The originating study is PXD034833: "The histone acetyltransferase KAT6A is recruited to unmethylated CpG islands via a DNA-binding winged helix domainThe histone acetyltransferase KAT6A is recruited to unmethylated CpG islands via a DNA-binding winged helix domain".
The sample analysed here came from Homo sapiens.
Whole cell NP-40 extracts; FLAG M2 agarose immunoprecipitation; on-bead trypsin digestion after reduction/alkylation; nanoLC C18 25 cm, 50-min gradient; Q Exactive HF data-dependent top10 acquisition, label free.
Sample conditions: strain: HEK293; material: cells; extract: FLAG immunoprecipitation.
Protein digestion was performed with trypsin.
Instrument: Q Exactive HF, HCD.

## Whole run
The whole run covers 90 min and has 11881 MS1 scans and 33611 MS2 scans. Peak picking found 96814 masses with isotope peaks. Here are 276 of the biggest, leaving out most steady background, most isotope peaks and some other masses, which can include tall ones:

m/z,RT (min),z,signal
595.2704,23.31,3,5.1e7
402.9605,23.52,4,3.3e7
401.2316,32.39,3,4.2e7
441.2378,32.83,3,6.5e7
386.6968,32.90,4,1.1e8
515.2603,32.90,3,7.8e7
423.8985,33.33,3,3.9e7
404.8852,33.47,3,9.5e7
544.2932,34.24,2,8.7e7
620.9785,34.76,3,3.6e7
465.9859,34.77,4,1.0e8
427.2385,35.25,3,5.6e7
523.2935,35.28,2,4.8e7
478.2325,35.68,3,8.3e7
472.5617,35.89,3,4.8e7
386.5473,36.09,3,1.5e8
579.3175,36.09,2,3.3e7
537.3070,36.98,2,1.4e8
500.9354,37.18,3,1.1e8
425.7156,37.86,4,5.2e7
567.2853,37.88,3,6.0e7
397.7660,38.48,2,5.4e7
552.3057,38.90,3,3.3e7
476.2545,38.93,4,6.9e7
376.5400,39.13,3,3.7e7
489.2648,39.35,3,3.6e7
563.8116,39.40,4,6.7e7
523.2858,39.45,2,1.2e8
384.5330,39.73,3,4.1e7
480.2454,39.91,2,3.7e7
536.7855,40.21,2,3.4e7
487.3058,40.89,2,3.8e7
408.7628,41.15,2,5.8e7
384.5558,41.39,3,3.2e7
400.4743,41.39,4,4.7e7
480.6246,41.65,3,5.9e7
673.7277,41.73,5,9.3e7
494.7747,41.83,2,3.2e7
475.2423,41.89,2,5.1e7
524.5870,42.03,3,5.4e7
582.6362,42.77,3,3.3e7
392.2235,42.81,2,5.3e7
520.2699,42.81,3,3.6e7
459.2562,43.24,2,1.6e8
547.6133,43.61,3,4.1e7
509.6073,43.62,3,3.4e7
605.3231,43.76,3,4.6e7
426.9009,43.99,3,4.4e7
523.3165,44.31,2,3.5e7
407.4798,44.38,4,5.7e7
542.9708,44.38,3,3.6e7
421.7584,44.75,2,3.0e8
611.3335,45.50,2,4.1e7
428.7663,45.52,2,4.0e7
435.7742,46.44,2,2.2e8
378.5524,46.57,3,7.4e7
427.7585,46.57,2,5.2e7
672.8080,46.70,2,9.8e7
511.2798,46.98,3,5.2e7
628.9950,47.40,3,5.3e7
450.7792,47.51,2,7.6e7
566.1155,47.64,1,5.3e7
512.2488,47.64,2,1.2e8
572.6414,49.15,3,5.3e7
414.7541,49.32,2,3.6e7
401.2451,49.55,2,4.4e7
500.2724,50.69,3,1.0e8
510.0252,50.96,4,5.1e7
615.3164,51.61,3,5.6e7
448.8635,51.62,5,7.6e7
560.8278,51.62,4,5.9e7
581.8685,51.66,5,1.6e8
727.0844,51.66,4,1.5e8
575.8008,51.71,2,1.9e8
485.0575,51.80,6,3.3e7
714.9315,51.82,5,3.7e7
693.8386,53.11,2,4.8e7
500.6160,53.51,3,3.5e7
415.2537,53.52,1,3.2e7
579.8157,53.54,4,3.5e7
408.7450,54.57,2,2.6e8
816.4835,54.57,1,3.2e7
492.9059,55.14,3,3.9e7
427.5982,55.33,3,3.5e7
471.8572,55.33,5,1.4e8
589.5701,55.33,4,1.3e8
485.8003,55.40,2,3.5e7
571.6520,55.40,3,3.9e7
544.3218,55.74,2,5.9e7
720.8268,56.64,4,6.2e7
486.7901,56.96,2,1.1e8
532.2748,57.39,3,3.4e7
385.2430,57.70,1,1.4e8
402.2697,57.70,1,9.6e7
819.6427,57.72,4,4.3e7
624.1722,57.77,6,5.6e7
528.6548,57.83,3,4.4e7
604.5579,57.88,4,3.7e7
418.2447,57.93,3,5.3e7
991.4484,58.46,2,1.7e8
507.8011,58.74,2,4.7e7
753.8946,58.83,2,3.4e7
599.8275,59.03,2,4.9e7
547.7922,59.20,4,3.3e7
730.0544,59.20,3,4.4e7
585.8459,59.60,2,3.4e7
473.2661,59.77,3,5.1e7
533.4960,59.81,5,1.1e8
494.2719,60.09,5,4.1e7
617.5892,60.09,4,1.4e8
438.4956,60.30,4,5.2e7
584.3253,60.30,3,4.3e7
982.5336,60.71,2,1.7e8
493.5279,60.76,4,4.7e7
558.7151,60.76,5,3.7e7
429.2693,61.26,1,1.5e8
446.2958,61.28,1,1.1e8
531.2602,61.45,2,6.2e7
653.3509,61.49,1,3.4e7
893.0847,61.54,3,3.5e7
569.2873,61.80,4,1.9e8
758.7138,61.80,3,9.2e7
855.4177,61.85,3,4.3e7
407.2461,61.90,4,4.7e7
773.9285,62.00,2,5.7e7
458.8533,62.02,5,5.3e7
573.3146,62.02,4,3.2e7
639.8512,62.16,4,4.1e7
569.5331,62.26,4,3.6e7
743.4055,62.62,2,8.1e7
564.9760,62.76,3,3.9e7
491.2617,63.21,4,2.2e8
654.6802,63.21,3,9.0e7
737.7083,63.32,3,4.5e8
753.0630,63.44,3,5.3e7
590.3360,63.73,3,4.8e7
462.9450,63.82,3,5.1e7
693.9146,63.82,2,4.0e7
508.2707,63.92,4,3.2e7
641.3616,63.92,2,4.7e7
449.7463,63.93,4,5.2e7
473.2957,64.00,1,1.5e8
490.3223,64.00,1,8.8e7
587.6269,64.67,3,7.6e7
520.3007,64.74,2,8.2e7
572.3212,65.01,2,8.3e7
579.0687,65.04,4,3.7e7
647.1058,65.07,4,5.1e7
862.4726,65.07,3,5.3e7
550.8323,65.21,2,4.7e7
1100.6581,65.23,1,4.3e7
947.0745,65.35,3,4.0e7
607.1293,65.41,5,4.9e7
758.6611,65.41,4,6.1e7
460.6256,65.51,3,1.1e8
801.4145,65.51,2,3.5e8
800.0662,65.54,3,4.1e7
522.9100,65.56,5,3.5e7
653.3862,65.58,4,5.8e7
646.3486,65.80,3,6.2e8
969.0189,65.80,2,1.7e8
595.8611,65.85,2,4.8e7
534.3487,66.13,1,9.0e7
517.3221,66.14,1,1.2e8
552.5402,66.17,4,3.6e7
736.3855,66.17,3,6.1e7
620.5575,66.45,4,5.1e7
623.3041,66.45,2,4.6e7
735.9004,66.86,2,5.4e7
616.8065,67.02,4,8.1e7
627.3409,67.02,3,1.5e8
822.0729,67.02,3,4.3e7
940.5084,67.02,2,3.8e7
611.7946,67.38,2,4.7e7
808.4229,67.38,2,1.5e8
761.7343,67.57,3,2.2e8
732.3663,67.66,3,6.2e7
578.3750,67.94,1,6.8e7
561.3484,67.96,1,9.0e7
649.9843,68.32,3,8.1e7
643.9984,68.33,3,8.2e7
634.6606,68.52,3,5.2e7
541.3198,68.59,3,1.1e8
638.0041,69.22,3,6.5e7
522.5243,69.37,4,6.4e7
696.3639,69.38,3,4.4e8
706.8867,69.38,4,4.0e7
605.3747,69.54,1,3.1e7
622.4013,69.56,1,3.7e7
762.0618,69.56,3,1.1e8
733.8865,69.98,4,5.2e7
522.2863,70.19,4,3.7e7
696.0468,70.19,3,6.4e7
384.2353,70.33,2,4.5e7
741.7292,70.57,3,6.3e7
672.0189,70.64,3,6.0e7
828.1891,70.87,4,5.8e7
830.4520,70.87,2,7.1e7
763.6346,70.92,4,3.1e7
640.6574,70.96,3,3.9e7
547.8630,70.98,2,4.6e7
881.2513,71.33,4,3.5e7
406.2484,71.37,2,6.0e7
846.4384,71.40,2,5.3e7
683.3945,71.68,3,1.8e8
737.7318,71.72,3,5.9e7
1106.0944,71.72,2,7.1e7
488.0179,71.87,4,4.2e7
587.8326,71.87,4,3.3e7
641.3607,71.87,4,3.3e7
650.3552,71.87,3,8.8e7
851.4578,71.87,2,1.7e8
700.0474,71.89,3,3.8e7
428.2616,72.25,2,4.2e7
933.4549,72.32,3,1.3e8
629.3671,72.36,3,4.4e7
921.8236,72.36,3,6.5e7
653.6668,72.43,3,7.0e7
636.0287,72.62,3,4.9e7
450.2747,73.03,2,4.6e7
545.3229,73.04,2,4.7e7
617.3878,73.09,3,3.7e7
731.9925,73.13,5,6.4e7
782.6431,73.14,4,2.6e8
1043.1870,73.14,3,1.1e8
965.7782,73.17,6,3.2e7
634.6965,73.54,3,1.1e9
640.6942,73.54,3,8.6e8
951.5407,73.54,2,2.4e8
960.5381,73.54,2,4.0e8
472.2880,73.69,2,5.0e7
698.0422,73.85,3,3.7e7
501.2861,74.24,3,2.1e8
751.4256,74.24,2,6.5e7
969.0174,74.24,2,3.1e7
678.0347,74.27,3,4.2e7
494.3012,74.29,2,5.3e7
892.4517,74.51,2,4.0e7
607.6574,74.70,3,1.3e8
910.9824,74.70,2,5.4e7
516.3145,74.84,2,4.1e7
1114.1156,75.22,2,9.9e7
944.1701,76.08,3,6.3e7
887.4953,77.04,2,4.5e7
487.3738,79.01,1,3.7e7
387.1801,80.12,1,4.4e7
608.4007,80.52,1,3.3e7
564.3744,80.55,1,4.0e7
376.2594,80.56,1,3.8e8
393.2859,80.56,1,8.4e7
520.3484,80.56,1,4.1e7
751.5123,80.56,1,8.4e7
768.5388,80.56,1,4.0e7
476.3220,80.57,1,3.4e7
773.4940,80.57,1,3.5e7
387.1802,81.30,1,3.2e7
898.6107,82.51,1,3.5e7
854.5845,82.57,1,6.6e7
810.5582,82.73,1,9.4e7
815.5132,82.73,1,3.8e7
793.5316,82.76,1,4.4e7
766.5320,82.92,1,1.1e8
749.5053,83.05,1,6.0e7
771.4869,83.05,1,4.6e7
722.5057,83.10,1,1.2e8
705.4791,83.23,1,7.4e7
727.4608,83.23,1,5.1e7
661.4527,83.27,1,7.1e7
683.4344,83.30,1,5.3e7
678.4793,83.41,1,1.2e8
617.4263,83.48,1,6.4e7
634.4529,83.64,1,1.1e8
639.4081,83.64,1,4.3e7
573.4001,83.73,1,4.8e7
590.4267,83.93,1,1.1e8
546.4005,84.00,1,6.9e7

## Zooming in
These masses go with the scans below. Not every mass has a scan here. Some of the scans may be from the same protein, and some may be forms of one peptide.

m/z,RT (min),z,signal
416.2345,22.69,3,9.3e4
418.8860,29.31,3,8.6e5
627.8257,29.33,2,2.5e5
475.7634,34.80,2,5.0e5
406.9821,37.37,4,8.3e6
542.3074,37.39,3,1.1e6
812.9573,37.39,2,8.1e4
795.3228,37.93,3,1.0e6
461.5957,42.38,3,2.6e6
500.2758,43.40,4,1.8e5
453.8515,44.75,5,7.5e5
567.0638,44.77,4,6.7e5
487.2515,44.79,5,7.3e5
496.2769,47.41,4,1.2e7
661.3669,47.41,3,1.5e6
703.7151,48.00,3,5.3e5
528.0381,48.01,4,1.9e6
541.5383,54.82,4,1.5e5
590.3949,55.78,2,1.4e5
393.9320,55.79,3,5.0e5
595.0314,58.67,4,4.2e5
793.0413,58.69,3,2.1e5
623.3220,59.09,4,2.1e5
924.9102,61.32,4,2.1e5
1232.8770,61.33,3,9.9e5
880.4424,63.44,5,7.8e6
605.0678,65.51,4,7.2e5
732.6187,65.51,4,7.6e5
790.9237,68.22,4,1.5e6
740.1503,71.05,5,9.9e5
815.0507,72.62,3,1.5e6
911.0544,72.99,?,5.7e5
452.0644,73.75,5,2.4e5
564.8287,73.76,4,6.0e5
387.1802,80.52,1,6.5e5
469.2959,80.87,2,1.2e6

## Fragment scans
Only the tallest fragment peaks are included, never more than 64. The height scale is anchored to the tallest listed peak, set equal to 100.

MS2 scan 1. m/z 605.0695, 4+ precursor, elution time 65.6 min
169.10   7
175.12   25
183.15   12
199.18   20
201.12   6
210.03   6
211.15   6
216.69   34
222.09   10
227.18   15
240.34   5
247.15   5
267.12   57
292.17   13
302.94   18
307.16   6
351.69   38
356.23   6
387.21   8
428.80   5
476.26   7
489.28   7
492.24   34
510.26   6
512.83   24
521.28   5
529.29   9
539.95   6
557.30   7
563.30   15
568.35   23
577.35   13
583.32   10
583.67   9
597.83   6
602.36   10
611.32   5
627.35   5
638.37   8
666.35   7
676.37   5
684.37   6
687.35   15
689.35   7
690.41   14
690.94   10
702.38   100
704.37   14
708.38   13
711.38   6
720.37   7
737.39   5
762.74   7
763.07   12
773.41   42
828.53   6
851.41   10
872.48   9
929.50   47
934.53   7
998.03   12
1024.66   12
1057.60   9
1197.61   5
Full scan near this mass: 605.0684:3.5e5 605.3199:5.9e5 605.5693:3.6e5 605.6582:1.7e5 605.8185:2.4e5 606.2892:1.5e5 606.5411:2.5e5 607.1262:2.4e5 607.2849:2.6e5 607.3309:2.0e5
Hits:
1) MYKEEGLKAFYKGVAPLWMR (confidence 99%)
Interpreted peaks: 169.10 (internal AP) | 175.12 (y1) | 267.12 (a2) | 292.17 (internal YK) | 351.69 (y5^2+) | 356.23 (internal KGVA) | 387.21 (y6^2+) | 492.24 (y3) | 684.37 (y11^2+) | 702.38 (y5) | 708.38 (y18^3+) | 711.38 (y12-17^2+) | 762.74 (y19^3+) | 763.07 (y19^3+ M+1) | 773.41 (y6) | 851.41 (b7) | 872.48 (y7) | 929.50 (y8) | 998.03 (y17^2+) | 1057.60 (y9) | 1197.61 (b10)

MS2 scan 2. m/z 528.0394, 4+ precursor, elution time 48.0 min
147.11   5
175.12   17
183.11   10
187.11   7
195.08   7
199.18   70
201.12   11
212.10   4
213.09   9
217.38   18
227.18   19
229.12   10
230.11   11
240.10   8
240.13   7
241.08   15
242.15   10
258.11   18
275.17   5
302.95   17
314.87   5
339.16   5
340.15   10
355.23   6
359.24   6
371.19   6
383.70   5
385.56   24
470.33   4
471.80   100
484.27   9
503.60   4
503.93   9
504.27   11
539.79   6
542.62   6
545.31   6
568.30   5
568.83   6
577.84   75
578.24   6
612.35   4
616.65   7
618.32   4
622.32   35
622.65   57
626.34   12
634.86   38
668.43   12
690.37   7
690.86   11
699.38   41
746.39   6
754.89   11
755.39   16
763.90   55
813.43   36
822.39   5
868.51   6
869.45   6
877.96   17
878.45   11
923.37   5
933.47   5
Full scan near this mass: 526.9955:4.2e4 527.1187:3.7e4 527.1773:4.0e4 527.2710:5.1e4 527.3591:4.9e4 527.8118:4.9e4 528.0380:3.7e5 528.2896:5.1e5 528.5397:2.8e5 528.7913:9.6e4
Hits:
1) IIQEVEENPDLRKGEIAR (confidence 99%)
Interpreted peaks: 175.12 (y1) | 199.18 (a2) | 201.12 (internal EV-28) | 212.10 (internal NP) | 213.09 (internal PD) | 227.18 (b2) | 229.12 (internal EV) | 230.11 (internal QE-28) | 240.10 (internal QE-18) | 242.15 (internal IQ) | 258.11 (internal QE) | 314.87 (y8^3+) | 355.23 (b3) | 359.24 (y3) | 371.19 (internal IQE) | 385.56 (y10^3+) | 471.80 (y8^2+) | 484.27 (b4) | 542.62 (y14^3+) | 545.31 (y5) | 568.83 (y10-18^2+) | 577.84 (y10^2+) | 626.34 (y11-17^2+) | 634.86 (y11^2+) | 690.37 (y12-18^2+) | 690.86 (y12-17^2+) | 699.38 (y12^2+) | 754.89 (y13-18^2+) | 755.39 (y13-17^2+) | 763.90 (y13^2+) | 813.43 (y14^2+) | 877.96 (y15^2+) | 933.47 (y16-17^2+)

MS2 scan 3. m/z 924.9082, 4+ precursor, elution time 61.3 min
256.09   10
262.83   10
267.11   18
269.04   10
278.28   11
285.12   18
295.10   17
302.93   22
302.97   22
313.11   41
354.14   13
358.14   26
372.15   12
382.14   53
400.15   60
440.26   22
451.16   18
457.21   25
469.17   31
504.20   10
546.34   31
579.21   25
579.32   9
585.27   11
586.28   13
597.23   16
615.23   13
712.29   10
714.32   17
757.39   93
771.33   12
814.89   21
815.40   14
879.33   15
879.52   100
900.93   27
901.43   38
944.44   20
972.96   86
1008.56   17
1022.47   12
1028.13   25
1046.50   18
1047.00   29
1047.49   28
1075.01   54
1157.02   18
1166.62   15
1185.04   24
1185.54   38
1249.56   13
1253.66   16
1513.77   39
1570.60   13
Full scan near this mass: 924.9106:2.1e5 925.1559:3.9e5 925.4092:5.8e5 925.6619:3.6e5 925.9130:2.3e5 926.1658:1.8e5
Hits:
1) (pyro)-QGSGSSQPMEVQEGYGFGSGDDPYSSAEPHVSGVKR (confidence 99%)
Interpreted peaks: 256.09 (b3) | 285.12 (a4) | 295.10 (b4-18) | 313.11 (b4) | 358.14 (internal PME) | 372.15 (a5) | 382.14 (b5-18) | 400.15 (b5) | 440.26 (y8^2+) | 457.21 (internal PMEV) | 469.17 (b6-18) | 546.34 (y5) | 585.27 (internal PMEVQ) | 597.23 (b7-18) | 615.23 (b7) | 712.29 (b8) | 757.39 (y14^2+) | 879.52 (y8) | 900.93 (y17^2+) | 901.43 (y17^2+ M+1) | 944.44 (y18^2+) | 972.96 (y19^2+) | 1008.56 (y9) | 1028.13 (y29^3+) | 1046.50 (y20^2+) | 1047.00 (y20^2+ M+1) | 1075.01 (y21^2+) | 1166.62 (y11) | 1185.04 (y23^2+) | 1185.54 (y23^2+ M+1) | 1249.56 (y24^2+) | 1253.66 (y12) | 1513.77 (y14)

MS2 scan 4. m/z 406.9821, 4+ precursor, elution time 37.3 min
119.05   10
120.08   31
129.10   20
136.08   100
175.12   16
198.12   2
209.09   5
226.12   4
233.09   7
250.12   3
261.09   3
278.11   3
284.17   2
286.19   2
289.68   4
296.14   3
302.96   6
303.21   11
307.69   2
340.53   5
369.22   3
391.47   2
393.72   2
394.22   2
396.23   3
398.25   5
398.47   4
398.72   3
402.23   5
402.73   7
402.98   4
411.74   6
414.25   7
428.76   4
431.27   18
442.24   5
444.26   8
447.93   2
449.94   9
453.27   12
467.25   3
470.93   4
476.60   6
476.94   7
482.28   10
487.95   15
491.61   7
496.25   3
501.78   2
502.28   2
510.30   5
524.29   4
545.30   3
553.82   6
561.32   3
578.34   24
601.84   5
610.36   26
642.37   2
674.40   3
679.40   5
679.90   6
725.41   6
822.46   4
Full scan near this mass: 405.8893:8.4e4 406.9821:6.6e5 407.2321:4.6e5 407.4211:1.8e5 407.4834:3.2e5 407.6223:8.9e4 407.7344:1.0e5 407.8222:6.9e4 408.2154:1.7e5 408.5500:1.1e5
Hits:
1) YNKLRQPFFQKR (confidence 99%)
Interpreted peaks: 120.08 (immonium F) | 136.08 (immonium Y) | 175.12 (y1) | 198.12 (internal QP-28) | 226.12 (internal QP) | 250.12 (a2) | 261.09 (b2-17) | 278.11 (b2) | 286.19 (y2-17) | 289.68 (y4^2+) | 303.21 (y2) | 393.72 (b6-17^2+) | 398.25 (internal LRQ) | 402.23 (b6^2+) | 402.73 (parent-17^4+) | 402.98 (parent-17^4+ M+1) | 411.74 (y6^2+) | 414.25 (y3-17) | 431.27 (y3) | 442.24 (b7-17^2+) | 449.94 (y10^3+) | 467.25 (y7-17^2+) | 487.95 (y11^3+) | 524.29 (b8^2+) | 545.30 (y8-17^2+) | 553.82 (y8^2+) | 561.32 (y4-17) | 578.34 (y4) | 601.84 (y9-17^2+) | 610.36 (y9^2+) | 674.40 (y10^2+) | 725.41 (y5) | 822.46 (y6)

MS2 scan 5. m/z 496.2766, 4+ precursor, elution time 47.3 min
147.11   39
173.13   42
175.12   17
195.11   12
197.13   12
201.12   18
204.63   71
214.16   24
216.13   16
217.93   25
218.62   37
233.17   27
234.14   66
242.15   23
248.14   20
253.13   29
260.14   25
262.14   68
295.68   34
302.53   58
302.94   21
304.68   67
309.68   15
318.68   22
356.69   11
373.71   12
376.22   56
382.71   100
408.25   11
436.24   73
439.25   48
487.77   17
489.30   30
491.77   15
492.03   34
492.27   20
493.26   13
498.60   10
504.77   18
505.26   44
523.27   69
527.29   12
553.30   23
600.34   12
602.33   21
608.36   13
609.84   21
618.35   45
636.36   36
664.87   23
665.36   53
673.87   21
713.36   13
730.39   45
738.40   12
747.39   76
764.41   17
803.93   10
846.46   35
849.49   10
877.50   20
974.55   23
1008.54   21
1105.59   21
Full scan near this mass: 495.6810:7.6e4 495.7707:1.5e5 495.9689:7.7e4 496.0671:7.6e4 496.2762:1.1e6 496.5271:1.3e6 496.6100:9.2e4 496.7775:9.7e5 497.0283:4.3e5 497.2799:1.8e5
Hits:
1) ARAHSIQIMKVEEIAASK (confidence 99%)
Interpreted peaks: 147.11 (y1) | 173.13 (internal SI-28) | 201.12 (internal SI) | 214.16 (internal IQ-28) | 216.13 (y2-18) | 218.62 (b4^2+) | 234.14 (y2) | 242.15 (internal IQ) | 253.13 (b5-18^2+) | 260.14 (internal MK) | 262.14 (b5^2+) | 309.68 (y6^2+) | 318.68 (b6^2+) | 373.71 (b7-18^2+) | 376.22 (y4) | 382.71 (b7^2+) | 408.25 (a4) | 436.24 (b4) | 439.25 (b8^2+) | 487.77 (y9^2+) | 489.30 (y5) | 491.77 (parent-18^4+) | 492.03 (parent-17^4+) | 492.27 (parent-17^4+ M+1) | 498.60 (b13^3+) | 504.77 (b9^2+) | 505.26 (b5-18) | 523.27 (b5) | 553.30 (y10^2+) | 600.34 (y6-18) | 608.36 (a6) | 609.84 (y11^2+) | 618.35 (y6) | 636.36 (b6) | 664.87 (y12-18^2+) | 665.36 (y12-17^2+) | 673.87 (y12^2+) | 747.39 (y7) | 764.41 (b7) | 803.93 (b14^2+) | 846.46 (y8) | 877.50 (b8) | 974.55 (y9) | 1008.54 (b9) | 1105.59 (y10)

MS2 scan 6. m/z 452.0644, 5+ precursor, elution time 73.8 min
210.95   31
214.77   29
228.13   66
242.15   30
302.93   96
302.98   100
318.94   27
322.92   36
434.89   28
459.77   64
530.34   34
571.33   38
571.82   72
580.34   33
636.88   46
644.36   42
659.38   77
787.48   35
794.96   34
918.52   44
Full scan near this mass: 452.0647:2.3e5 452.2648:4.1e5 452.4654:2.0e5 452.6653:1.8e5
Hits:
1) VQVDVKMAILQIMKELNKR (confidence 90%)
Interpreted peaks: 228.13 (b2) | 242.15 (internal LQ) | 459.77 (y7^2+) | 530.34 (y4) | 571.33 (y9-18^2+) | 571.82 (y9-17^2+) | 580.34 (y9^2+) | 636.88 (y10^2+) | 659.38 (y5) | 787.48 (y6) | 918.52 (y7)

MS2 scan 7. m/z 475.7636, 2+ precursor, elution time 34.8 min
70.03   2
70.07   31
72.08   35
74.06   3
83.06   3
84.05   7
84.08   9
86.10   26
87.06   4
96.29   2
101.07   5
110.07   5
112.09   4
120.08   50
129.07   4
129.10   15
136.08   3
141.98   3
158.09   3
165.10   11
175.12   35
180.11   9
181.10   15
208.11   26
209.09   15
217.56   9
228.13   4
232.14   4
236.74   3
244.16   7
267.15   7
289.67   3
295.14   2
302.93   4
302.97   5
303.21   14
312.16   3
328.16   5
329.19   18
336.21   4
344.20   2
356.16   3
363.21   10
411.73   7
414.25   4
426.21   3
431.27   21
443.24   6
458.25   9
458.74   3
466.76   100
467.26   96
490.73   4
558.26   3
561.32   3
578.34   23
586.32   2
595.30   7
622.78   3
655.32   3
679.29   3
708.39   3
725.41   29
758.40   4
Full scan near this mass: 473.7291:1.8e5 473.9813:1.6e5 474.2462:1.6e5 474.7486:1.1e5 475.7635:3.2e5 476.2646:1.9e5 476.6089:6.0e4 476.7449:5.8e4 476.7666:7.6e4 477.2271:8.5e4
Relative to scan 4, the neutral mass is about 674.39 Da lighter. Shared peaks include that scan's y1, y2, y3, y4, y4^2+, y5 and y6^2+.
Hits:
1) QPFFQKR (confidence 99%)
Interpreted peaks: 70.07 (immonium P) | 84.05 (immonium Q-17) | 84.08 (immonium K-17) | 101.07 (a1) | 112.09 (immonium R-17) | 120.08 (immonium F) | 158.09 (y1-17) | 175.12 (y1) | 208.11 (b2-18) | 209.09 (b2-17) | 289.67 (y4^2+) | 303.21 (y2) | 356.16 (b3-17) | 363.21 (y5^2+) | 411.73 (y6^2+) | 414.25 (y3-17) | 431.27 (y3) | 466.76 (parent-18^2+) | 467.26 (parent-17^2+) | 561.32 (y4-17) | 578.34 (y4) | 708.39 (y5-17) | 725.41 (y5) | 758.40 (b6-18)

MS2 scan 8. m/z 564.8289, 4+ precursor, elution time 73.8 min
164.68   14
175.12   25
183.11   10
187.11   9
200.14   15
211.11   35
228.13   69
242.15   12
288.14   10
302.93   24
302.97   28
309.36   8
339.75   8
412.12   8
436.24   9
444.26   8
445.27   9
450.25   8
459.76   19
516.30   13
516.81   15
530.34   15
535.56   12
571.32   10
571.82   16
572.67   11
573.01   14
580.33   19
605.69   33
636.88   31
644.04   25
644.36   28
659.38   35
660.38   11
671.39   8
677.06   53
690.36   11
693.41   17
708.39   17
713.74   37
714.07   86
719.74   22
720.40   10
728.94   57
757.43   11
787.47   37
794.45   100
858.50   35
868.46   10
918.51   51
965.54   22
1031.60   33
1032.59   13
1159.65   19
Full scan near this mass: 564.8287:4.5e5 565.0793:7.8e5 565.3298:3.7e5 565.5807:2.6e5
Same neutral mass as scan 6, in a different charge state and at about the same time. The peaks in common include that scan's b2, y4, y5, y6, y7, y7^2+, y9^2+ and y10^2+.
Hits:
1) VQVDVKMAILQIMKELNKR (confidence 99%)
Interpreted peaks: 175.12 (y1) | 200.14 (a2) | 211.11 (b2-17) | 228.13 (b2) | 242.15 (internal LQ) | 436.24 (b8^2+) | 459.76 (y7^2+) | 516.30 (y8^2+) | 516.81 (y8^2+ M+1) | 530.34 (y4) | 571.82 (y9-17^2+) | 572.67 (y14^3+) | 573.01 (y14^3+ M+1) | 580.33 (y9^2+) | 605.69 (y15^3+) | 636.88 (y10^2+) | 644.04 (y16^3+) | 659.38 (y5) | 677.06 (y17^3+) | 693.41 (y11^2+) | 719.74 (y18^3+) | 728.94 (y12^2+) | 787.47 (y6) | 794.45 (y13^2+) | 858.50 (y14^2+) | 918.51 (y7) | 965.54 (y16^2+) | 1031.60 (y8) | 1032.59 (b18-18^2+) | 1159.65 (y9)

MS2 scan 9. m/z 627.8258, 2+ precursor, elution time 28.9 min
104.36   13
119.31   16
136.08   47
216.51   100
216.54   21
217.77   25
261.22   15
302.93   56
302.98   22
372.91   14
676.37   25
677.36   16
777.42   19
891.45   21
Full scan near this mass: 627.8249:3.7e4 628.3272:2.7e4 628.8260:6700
Hits:
1) LSYNTASNKTR (confidence 90%)
Interpreted peaks: 136.08 (immonium Y) | 676.37 (y6) | 777.42 (y7) | 891.45 (y8)

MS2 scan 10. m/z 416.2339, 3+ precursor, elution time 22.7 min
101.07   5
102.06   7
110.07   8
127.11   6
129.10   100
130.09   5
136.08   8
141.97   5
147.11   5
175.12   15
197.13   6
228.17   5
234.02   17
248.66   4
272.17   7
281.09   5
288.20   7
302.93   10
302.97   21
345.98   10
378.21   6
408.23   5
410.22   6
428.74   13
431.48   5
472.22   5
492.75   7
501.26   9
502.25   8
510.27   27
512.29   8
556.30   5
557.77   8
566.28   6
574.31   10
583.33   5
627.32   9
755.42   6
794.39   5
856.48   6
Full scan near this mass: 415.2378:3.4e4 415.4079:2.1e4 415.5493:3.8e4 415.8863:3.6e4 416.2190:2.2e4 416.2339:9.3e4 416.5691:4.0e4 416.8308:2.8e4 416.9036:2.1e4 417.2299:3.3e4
Hits:
1) VKYTKDHTVR (confidence 99%)
Interpreted peaks: 110.07 (immonium H) | 136.08 (immonium Y) | 175.12 (y1) | 228.17 (b2) | 378.21 (y6^2+) | 428.74 (y7^2+) | 501.26 (y8-18^2+) | 510.27 (y8^2+) | 512.29 (y4) | 574.31 (y9^2+) | 627.32 (y5) | 755.42 (y6) | 856.48 (y7)

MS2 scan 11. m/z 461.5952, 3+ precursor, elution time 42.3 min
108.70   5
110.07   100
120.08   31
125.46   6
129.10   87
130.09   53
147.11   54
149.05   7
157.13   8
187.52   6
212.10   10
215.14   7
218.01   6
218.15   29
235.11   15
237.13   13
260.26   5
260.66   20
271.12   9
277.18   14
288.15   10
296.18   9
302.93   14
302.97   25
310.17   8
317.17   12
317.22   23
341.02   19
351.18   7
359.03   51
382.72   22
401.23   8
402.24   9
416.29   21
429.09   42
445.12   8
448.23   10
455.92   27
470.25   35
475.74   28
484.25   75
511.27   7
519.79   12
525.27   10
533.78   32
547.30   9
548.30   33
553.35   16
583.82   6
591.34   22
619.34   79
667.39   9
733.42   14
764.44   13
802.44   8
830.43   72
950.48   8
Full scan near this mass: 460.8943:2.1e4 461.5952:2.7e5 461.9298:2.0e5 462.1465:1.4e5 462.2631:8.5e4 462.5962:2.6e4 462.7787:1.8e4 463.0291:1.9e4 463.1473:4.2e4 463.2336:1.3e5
Hits:
1) MRIFAPNHVVAK (confidence 99%)
Interpreted peaks: 110.07 (immonium H) | 120.08 (immonium F) | 129.10 (y1-18) | 130.09 (y1-17) | 147.11 (y1) | 212.10 (internal PN) | 218.15 (y2) | 237.13 (internal HV) | 271.12 (b2-17) | 277.18 (y5^2+) | 288.15 (b2) | 310.17 (b5^2+) | 317.22 (y3) | 351.18 (internal NHV) | 382.72 (y7^2+) | 401.23 (b3) | 416.29 (y4) | 448.23 (internal PNHV) | 455.92 (parent-17^3+) | 475.74 (b8-17^2+) | 484.25 (b8^2+) | 525.27 (b9-17^2+) | 533.78 (b9^2+) | 548.30 (b4) | 553.35 (y5) | 591.34 (a5) | 619.34 (b5) | 667.39 (y6) | 764.44 (y7) | 802.44 (a7) | 830.43 (b7)

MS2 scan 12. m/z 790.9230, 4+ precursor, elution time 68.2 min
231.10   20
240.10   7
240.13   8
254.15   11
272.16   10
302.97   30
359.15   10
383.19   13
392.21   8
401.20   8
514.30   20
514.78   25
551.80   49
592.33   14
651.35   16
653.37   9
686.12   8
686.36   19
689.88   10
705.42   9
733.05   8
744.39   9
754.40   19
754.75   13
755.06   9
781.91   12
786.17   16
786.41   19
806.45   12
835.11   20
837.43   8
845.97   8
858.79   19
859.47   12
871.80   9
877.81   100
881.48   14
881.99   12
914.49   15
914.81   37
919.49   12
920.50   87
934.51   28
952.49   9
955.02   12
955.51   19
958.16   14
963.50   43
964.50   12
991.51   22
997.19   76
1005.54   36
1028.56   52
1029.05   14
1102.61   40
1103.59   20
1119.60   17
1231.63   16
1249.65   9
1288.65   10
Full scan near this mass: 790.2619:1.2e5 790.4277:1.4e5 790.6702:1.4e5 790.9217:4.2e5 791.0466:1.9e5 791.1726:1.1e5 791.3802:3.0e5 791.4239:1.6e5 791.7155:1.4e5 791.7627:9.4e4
Hits:
1) LAAQSLDTSGLRHVQLAFFPPGTVHPLER at M+3 (confidence 70%)
2) LAAQ(deam)SLDTSGLRHVQLAFFPPGTVHPLER at M+2 (confidence 10%)
3) LAAQSLDTSGLRHVQ(deam)LAFFPPGTVHPLER at M+2 (confidence 10%)
Interpreted peaks for the leading candidate: 514.30 (y4) | 551.80 (y10^2+) | 651.35 (y5) | 689.88 (y12-18^2+) | 781.91 (y14-18^2+) | 845.97 (b16^2+) | 858.79 (y23^3+) | 881.48 (b17^2+) | 914.49 (b26^3+) | 955.02 (b18^2+) | 964.50 (y17-17^2+) | 1005.54 (y9) | 1028.56 (b19^2+) | 1102.61 (y10) | 1249.65 (y11)

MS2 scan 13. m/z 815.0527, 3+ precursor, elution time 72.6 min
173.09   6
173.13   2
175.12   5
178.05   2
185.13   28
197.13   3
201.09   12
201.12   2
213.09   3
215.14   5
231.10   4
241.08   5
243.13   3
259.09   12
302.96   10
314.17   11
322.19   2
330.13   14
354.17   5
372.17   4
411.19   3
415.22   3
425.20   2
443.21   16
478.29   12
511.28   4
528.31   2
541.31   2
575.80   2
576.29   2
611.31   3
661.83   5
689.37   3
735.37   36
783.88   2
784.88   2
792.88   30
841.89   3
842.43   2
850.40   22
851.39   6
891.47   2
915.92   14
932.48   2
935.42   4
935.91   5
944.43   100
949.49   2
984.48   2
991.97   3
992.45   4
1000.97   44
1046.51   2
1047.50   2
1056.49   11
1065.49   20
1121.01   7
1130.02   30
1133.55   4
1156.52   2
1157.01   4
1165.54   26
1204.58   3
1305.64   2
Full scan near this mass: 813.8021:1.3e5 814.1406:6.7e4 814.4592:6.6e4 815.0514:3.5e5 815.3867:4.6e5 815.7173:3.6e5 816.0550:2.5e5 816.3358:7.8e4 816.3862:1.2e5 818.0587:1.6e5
Hits:
1) IAEELGMDDFTASNGWLDRFR (confidence 99%)
Interpreted peaks: 173.09 (internal TA) | 175.12 (y1) | 185.13 (b2) | 201.09 (internal AE) | 215.14 (internal EL-28) | 231.10 (internal EE-28) | 241.08 (internal EE-18) | 243.13 (internal EL) | 259.09 (internal EE) | 314.17 (b3) | 322.19 (y2) | 330.13 (internal AEE) | 354.17 (internal EEL-18) | 372.17 (internal EEL) | 415.22 (a4) | 425.20 (b4-18) | 443.21 (b4) | 478.29 (y3) | 575.80 (y9^2+) | 576.29 (y4-17) | 611.31 (y10^2+) | 661.83 (y11^2+) | 689.37 (y5-17) | 735.37 (y12^2+) | 783.88 (y13-18^2+) | 792.88 (y13^2+) | 841.89 (y14-17^2+) | 850.40 (y14^2+) | 915.92 (y15^2+) | 932.48 (y7-17) | 935.42 (y16-18^2+) | 935.91 (y16-17^2+) | 944.43 (y16^2+) | 949.49 (y7) | 991.97 (y17-18^2+) | 992.45 (y17-17^2+) | 1000.97 (y17^2+) | 1046.51 (y8-17) | 1056.49 (y18-18^2+) | 1065.49 (y18^2+) | 1121.01 (y19-18^2+) | 1130.02 (y19^2+) | 1133.55 (y9-17) | 1156.52 (y20-18^2+) | 1157.01 (y20-17^2+) | 1165.54 (y20^2+) | 1204.58 (y10-17) | 1305.64 (y11-17)

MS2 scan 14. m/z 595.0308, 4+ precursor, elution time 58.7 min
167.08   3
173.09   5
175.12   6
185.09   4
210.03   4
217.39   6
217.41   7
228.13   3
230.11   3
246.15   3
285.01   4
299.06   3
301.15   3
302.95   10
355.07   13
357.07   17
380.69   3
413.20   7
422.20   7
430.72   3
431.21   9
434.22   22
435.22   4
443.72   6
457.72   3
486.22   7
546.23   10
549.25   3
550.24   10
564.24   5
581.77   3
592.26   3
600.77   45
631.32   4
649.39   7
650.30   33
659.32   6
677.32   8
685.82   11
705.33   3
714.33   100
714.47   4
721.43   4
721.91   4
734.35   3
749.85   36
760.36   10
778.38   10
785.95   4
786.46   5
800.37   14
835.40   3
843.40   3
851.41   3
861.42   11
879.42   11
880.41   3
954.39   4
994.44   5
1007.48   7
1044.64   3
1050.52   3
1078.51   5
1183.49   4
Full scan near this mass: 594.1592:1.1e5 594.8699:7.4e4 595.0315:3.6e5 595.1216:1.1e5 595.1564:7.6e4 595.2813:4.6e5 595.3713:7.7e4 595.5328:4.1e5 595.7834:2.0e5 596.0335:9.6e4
Hits:
1) EYRDLTTAGAVTQCYRDMGAR (confidence 99%)
Interpreted peaks: 173.09 (internal TA) | 175.12 (y1) | 228.13 (internal GAV) | 230.11 (internal TQ) | 246.15 (y2) | 380.69 (b6-18^2+) | 431.21 (b3-18) | 434.22 (y4) | 546.23 (b4-18) | 549.25 (y5) | 550.24 (y9^2+) | 564.24 (b4) | 600.77 (y10^2+) | 650.30 (y11^2+) | 659.32 (b5-18) | 677.32 (b5) | 685.82 (y12^2+) | 705.33 (y13-18^2+) | 714.33 (y13^2+) | 749.85 (y14^2+) | 760.36 (b6-18) | 778.38 (b6) | 800.37 (y15^2+) | 861.42 (b7-18) | 879.42 (b7) | 954.39 (y8-17) | 1007.48 (b9) | 1050.52 (a10) | 1078.51 (b10)

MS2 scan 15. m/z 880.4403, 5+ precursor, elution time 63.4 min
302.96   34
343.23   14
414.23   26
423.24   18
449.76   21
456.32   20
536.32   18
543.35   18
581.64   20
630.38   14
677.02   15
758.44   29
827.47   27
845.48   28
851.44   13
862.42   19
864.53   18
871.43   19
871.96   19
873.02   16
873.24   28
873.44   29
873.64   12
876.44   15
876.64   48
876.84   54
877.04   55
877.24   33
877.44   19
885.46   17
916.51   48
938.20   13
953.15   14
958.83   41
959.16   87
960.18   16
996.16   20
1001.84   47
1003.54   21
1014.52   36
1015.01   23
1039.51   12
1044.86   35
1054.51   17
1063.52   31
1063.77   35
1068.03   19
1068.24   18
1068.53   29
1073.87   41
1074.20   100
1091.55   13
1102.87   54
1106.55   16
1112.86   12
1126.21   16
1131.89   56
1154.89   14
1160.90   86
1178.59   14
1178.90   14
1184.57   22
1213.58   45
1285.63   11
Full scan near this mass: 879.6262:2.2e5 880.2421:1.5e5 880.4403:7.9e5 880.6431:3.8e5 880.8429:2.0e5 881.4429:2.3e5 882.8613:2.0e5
Hits: not identified

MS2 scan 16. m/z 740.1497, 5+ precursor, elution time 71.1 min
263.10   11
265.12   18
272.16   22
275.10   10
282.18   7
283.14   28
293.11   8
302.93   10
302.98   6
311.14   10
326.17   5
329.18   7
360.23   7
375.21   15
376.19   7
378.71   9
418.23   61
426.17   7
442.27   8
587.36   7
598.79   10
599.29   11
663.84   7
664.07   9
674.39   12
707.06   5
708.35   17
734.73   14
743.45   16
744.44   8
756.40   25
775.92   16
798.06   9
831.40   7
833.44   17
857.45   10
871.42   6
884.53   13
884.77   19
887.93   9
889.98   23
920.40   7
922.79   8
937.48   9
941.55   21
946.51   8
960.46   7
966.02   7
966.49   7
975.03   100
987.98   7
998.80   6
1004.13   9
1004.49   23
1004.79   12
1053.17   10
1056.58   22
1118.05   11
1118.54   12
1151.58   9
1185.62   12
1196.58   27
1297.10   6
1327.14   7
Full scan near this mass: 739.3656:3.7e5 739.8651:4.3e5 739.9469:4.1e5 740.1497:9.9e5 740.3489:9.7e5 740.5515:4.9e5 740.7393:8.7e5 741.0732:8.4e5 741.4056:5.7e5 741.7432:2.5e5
Hits:
1) IDFYFDENPYFENKVLSKEFHLNESGDPSSK at M+1 (confidence 80%)
Interpreted peaks: 376.19 (b3) | 418.23 (y4) | 426.17 (internal DFY) | 798.06 (y21^3+) | 831.40 (y15^2+) | 884.77 (y23^3+) | 887.93 (y16^2+) | 920.40 (y9) | 922.79 (y24^3+) | 937.48 (y17^2+) | 1004.13 (y26^3+) | 1053.17 (y27^3+) | 1196.58 (y21^2+)

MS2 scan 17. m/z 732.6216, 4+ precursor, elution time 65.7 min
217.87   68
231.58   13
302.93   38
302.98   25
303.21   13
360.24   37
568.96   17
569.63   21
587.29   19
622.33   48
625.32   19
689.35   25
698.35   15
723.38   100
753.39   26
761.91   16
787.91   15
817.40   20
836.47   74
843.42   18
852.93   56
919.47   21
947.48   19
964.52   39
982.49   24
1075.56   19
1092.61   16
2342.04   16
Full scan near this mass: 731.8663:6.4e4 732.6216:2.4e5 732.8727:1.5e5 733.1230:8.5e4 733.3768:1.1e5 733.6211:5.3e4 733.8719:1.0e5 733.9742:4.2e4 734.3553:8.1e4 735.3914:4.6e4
Hits:
1) (pyro)-QLFYKRPDFAQQQAMQQLTFDGKR (confidence 90%)
Interpreted peaks: 303.21 (y2) | 360.24 (y3) | 568.96 (b14^3+) | 622.33 (y5) | 625.32 (b10^2+) | 689.35 (b11^2+) | 723.38 (y6) | 753.39 (b12^2+) | 817.40 (b13^2+) | 836.47 (y7) | 852.93 (b14^2+) | 947.48 (y8-17) | 964.52 (y8) | 982.49 (b16^2+) | 1075.56 (y9-17)

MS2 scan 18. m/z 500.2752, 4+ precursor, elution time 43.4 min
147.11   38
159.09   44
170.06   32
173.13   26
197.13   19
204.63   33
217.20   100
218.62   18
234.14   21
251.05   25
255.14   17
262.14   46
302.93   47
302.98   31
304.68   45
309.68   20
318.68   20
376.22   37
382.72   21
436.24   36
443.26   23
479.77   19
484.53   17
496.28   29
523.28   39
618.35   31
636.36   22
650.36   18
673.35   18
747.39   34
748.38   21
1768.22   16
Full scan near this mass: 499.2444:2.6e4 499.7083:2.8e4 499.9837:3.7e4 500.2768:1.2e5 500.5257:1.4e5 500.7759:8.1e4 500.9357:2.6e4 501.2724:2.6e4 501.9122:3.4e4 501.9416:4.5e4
Relative to scan 5, the neutral mass is about 15.99 Da heavier. The peaks in common include that scan's b6^2+, b7^2+, y1, y2, y4, y6, y6^2+ and y7.
Hits:
1) ARAHSIQIM(ox)KVEEIAASK (confidence 99%)
Interpreted peaks: 147.11 (y1) | 218.62 (b4^2+) | 234.14 (y2) | 262.14 (b5^2+) | 309.68 (y6^2+) | 318.68 (b6^2+) | 376.22 (y4) | 382.72 (b7^2+) | 436.24 (b4) | 523.28 (b5) | 618.35 (y6) | 636.36 (b6) | 673.35 (y12-17^2+) | 747.39 (y7)

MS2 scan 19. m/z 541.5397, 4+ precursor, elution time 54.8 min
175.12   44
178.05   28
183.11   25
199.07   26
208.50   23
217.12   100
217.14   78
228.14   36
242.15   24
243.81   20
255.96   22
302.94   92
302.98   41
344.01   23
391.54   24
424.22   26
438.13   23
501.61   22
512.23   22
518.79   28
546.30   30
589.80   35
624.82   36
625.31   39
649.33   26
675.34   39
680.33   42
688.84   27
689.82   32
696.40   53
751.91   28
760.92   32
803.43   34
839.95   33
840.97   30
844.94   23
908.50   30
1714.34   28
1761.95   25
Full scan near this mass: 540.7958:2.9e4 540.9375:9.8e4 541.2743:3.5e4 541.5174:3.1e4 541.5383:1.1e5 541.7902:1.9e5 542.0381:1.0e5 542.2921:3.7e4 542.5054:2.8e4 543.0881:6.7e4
Hits:
1) LNEQASEEILKVEQKYNK (confidence 90%)
Interpreted peaks: 228.14 (b2) | 424.22 (y3) | 518.79 (y8^2+) | 696.40 (y11^2+) | 751.91 (y12-18^2+) | 760.92 (y12^2+) | 839.95 (y14^2+) | 908.50 (y7)

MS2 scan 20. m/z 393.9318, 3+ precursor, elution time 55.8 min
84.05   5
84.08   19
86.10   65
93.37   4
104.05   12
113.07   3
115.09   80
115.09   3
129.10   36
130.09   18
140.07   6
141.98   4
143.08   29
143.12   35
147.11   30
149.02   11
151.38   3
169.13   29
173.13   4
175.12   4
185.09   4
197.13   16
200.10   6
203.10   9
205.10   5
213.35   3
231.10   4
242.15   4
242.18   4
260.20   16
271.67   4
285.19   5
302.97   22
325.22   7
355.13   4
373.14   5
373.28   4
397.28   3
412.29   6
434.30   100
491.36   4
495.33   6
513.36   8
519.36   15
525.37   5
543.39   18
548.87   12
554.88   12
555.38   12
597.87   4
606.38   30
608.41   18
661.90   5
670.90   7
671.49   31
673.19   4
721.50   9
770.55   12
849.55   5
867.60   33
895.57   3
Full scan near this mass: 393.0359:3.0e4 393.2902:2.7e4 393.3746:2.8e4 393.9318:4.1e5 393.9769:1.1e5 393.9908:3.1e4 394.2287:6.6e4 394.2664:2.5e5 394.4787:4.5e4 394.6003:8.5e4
Hits:
1) AAGLPVKGIILK (confidence 99%)
Interpreted peaks: 84.08 (immonium K-17) | 86.10 (immonium L/I) | 115.09 (a2) | 129.10 (y1-18) | 130.09 (y1-17) | 143.08 (b2) | 147.11 (y1) | 169.13 (internal PV-28) | 197.13 (internal PV) | 200.10 (b3) | 242.15 (internal AGL) | 242.18 (y2-18) | 260.20 (y2) | 285.19 (internal VKG) | 325.22 (internal PVK) | 373.28 (y3) | 397.28 (internal GIIL) | 412.29 (internal KGII) | 434.30 (y8^2+) | 495.33 (internal PVKGI) | 519.36 (y10^2+) | 543.39 (y5) | 554.88 (y11^2+) | 555.38 (y11^2+ M+1) | 608.41 (internal PVKGII) | 671.49 (y6) | 770.55 (y7) | 867.60 (y8)

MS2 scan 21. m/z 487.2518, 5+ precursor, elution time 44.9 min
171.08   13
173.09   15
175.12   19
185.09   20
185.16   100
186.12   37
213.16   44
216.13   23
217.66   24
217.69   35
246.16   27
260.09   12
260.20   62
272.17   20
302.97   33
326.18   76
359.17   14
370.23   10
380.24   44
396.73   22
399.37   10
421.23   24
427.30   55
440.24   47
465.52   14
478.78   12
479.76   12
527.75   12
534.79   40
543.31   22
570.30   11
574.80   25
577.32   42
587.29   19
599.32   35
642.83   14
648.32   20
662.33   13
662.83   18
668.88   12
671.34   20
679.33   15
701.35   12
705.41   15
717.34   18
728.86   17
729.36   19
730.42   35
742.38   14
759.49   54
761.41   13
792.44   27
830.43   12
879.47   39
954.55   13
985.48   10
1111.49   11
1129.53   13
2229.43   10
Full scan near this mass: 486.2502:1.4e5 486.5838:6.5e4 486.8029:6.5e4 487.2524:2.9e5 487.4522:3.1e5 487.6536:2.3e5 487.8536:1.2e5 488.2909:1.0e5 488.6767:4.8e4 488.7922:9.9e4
Hits:
1) VLSKEFHLNESGDPSSKSTEIK (confidence 99%)
Interpreted peaks: 185.09 (internal PS) | 185.16 (a2) | 213.16 (b2) | 216.13 (internal SK) | 260.09 (internal SGD) | 260.20 (y2) | 326.18 (y9^3+) | 396.73 (y7^2+) | 421.23 (b7^2+) | 440.24 (y8^2+) | 479.76 (y9-18^2+) | 534.79 (b9^2+) | 574.80 (y11^2+) | 577.32 (y5) | 599.32 (b10^2+) | 642.83 (b11^2+) | 648.32 (b18^3+) | 662.33 (b12-18^2+) | 662.83 (b12-17^2+) | 671.34 (b12^2+) | 705.41 (y6) | 728.86 (b13^2+) | 792.44 (y7) | 879.47 (y8) | 954.55 (b8)

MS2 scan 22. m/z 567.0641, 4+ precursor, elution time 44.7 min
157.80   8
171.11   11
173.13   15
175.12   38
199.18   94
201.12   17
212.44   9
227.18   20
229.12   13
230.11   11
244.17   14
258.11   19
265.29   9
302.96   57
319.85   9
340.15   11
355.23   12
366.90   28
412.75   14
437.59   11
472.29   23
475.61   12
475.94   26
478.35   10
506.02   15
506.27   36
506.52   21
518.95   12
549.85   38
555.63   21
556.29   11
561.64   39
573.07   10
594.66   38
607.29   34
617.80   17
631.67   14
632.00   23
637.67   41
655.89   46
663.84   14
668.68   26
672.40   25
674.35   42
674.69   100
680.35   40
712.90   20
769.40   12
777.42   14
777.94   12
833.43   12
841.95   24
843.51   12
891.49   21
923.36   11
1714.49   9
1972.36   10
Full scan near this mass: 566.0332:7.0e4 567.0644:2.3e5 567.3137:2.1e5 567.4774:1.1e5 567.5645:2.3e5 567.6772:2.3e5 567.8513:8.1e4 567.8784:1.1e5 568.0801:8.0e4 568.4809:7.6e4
Compared with scan 2, this peptide measures about 156.10 Da heavier. Recurring here: that scan's b2, b3 and y1. Shifted by that mass, divided by the ion's charge: scan 2's y8^2+ to 549.85 (y9^2+ here), y8^3+ to 366.90 (y9^3+ here), y10^2+ to 655.89 (y11^2+ here), y10^3+ to 437.59 (y11^3+ here), y11^2+ to 712.90 (y12^2+ here).
Hits:
1) IIQEVEENPDLRKGEIARR (confidence 99%)
Interpreted peaks: 175.12 (y1) | 199.18 (a2) | 201.12 (internal EV-28) | 227.18 (b2) | 229.12 (internal EV) | 230.11 (internal QE-28) | 258.11 (internal QE) | 355.23 (b3) | 366.90 (y9^3+) | 437.59 (y11^3+) | 475.61 (y12^3+) | 549.85 (y9^2+) | 561.64 (y14^3+) | 594.66 (y15^3+) | 637.67 (y16^3+) | 655.89 (y11^2+) | 680.35 (y17^3+) | 712.90 (y12^2+) | 777.42 (y13^2+) | 833.43 (y14-17^2+) | 841.95 (y14^2+) | 891.49 (y15^2+)

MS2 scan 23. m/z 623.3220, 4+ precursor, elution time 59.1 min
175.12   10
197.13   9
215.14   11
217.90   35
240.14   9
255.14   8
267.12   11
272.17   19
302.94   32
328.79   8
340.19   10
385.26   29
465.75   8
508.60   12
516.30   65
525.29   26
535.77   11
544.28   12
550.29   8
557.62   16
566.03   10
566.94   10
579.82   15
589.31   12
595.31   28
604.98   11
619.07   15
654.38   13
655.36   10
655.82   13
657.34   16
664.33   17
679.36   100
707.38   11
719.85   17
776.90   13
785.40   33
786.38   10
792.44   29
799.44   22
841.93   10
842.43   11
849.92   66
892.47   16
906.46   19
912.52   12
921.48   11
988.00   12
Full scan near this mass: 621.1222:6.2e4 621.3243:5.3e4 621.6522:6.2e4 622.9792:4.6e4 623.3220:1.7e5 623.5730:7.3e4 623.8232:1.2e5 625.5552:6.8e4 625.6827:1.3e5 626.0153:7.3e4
Hits:
1) RLEEEERQKELEEIYMLPR (confidence 99%)
Interpreted peaks: 175.12 (y1) | 255.14 (y2-17) | 272.17 (y2) | 340.19 (y5^2+) | 385.26 (y3) | 516.30 (y4) | 535.77 (b8^2+) | 566.94 (b13^3+) | 619.07 (parent-17^4+) | 655.82 (b10-17^2+) | 664.33 (b10^2+) | 679.36 (y5) | 785.40 (b12^2+) | 786.38 (b6) | 792.44 (y6) | 849.92 (b13^2+) | 906.46 (b14^2+) | 921.48 (y7) | 988.00 (b15^2+)

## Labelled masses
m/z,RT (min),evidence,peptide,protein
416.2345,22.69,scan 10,VKYTKDHTVR,TRIM28
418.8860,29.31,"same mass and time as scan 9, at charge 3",LSYNTASNKTR,RPL34
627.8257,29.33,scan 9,LSYNTASNKTR,RPL34
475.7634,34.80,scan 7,QPFFQKR,SET (or a close relative)
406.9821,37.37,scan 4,YNKLRQPFFQKR,SET (or a close relative)
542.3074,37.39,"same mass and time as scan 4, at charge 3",YNKLRQPFFQKR,SET (or a close relative)
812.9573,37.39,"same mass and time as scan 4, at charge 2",YNKLRQPFFQKR,SET (or a close relative)
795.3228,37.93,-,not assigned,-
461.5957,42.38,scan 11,MRIFAPNHVVAK,RPL18A
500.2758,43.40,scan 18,ARAHSIQIM(ox)KVEEIAASK,RPL18A
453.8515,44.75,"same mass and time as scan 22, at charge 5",IIQEVEENPDLRKGEIARR,CENPB
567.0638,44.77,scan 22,IIQEVEENPDLRKGEIARR,CENPB
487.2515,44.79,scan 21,VLSKEFHLNESGDPSSKSTEIK,SET
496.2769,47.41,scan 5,ARAHSIQIMKVEEIAASK,RPL18A
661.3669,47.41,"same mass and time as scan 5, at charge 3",ARAHSIQIMKVEEIAASK,RPL18A
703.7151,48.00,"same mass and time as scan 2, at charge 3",IIQEVEENPDLRKGEIAR,CENPB
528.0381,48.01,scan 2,IIQEVEENPDLRKGEIAR,CENPB
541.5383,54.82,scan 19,LNEQASEEILKVEQKYNK,SET
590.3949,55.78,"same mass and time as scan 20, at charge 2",AAGLPVKGIILK,CENPB
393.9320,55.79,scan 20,AAGLPVKGIILK,CENPB
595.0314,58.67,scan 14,EYRDLTTAGAVTQCYRDMGAR,RPL18A
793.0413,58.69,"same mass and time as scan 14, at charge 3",EYRDLTTAGAVTQCYRDMGAR,RPL18A
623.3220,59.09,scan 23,RLEEEERQKELEEIYMLPR,CHD1
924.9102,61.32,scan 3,(pyro)-QGSGSSQPMEVQEGYGFGSGDDPYSSAEPHVSGVKR,TRIM28
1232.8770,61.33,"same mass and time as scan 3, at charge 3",(pyro)-QGSGSSQPMEVQEGYGFGSGDDPYSSAEPHVSGVKR,TRIM28
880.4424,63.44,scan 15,not assigned,-
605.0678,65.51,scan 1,MYKEEGLKAFYKGVAPLWMR,SLC25A3
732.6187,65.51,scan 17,(pyro)-QLFYKRPDFAQQQAMQQLTFDGKR,WDR33
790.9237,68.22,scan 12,LAAQSLDTSGLRHVQLAFFPPGTVHPLER at M+3 (uncertain),CENPB
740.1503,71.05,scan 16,IDFYFDENPYFENKVLSKEFHLNESGDPSSK at M+1 (uncertain),"SET, if the peptide is right"
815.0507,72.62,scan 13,IAEELGMDDFTASNGWLDRFR,CENPB
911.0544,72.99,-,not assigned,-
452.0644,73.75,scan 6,VQVDVKMAILQIMKELNKR,TRIM28
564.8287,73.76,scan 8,VQVDVKMAILQIMKELNKR,TRIM28
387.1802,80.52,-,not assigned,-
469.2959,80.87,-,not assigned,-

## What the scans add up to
- Scans 2, 12, 13, 20 and 22: 5 peptides of Major centromere autoantigen B (CENPB, P07199). These scans cover residues 16-34, 90-101, 107-127 and 299-327 of its 599 residues.
- Scans 3, 6, 8 and 10: 3 peptides of Transcription intermediary factor 1-beta (TRIM28, Q13263). These scans cover residues 184-193, 291-309 and 435-470 of its 835 residues.
- Scans 4, 7, 19 and 21: 4 peptides of Protein SET (SET, Q01105). These scans cover residues 58-84 and 151-172 of its 290 residues. 2 of the peptides could also come from a close relative. Scan 16 may belong here too.
- Scans 5, 11, 14 and 18: 3 peptides of Large ribosomal subunit protein eL20 (RPL18A, Q02543). These scans cover residues 30-41, 96-116 and 119-136 of its 176 residues.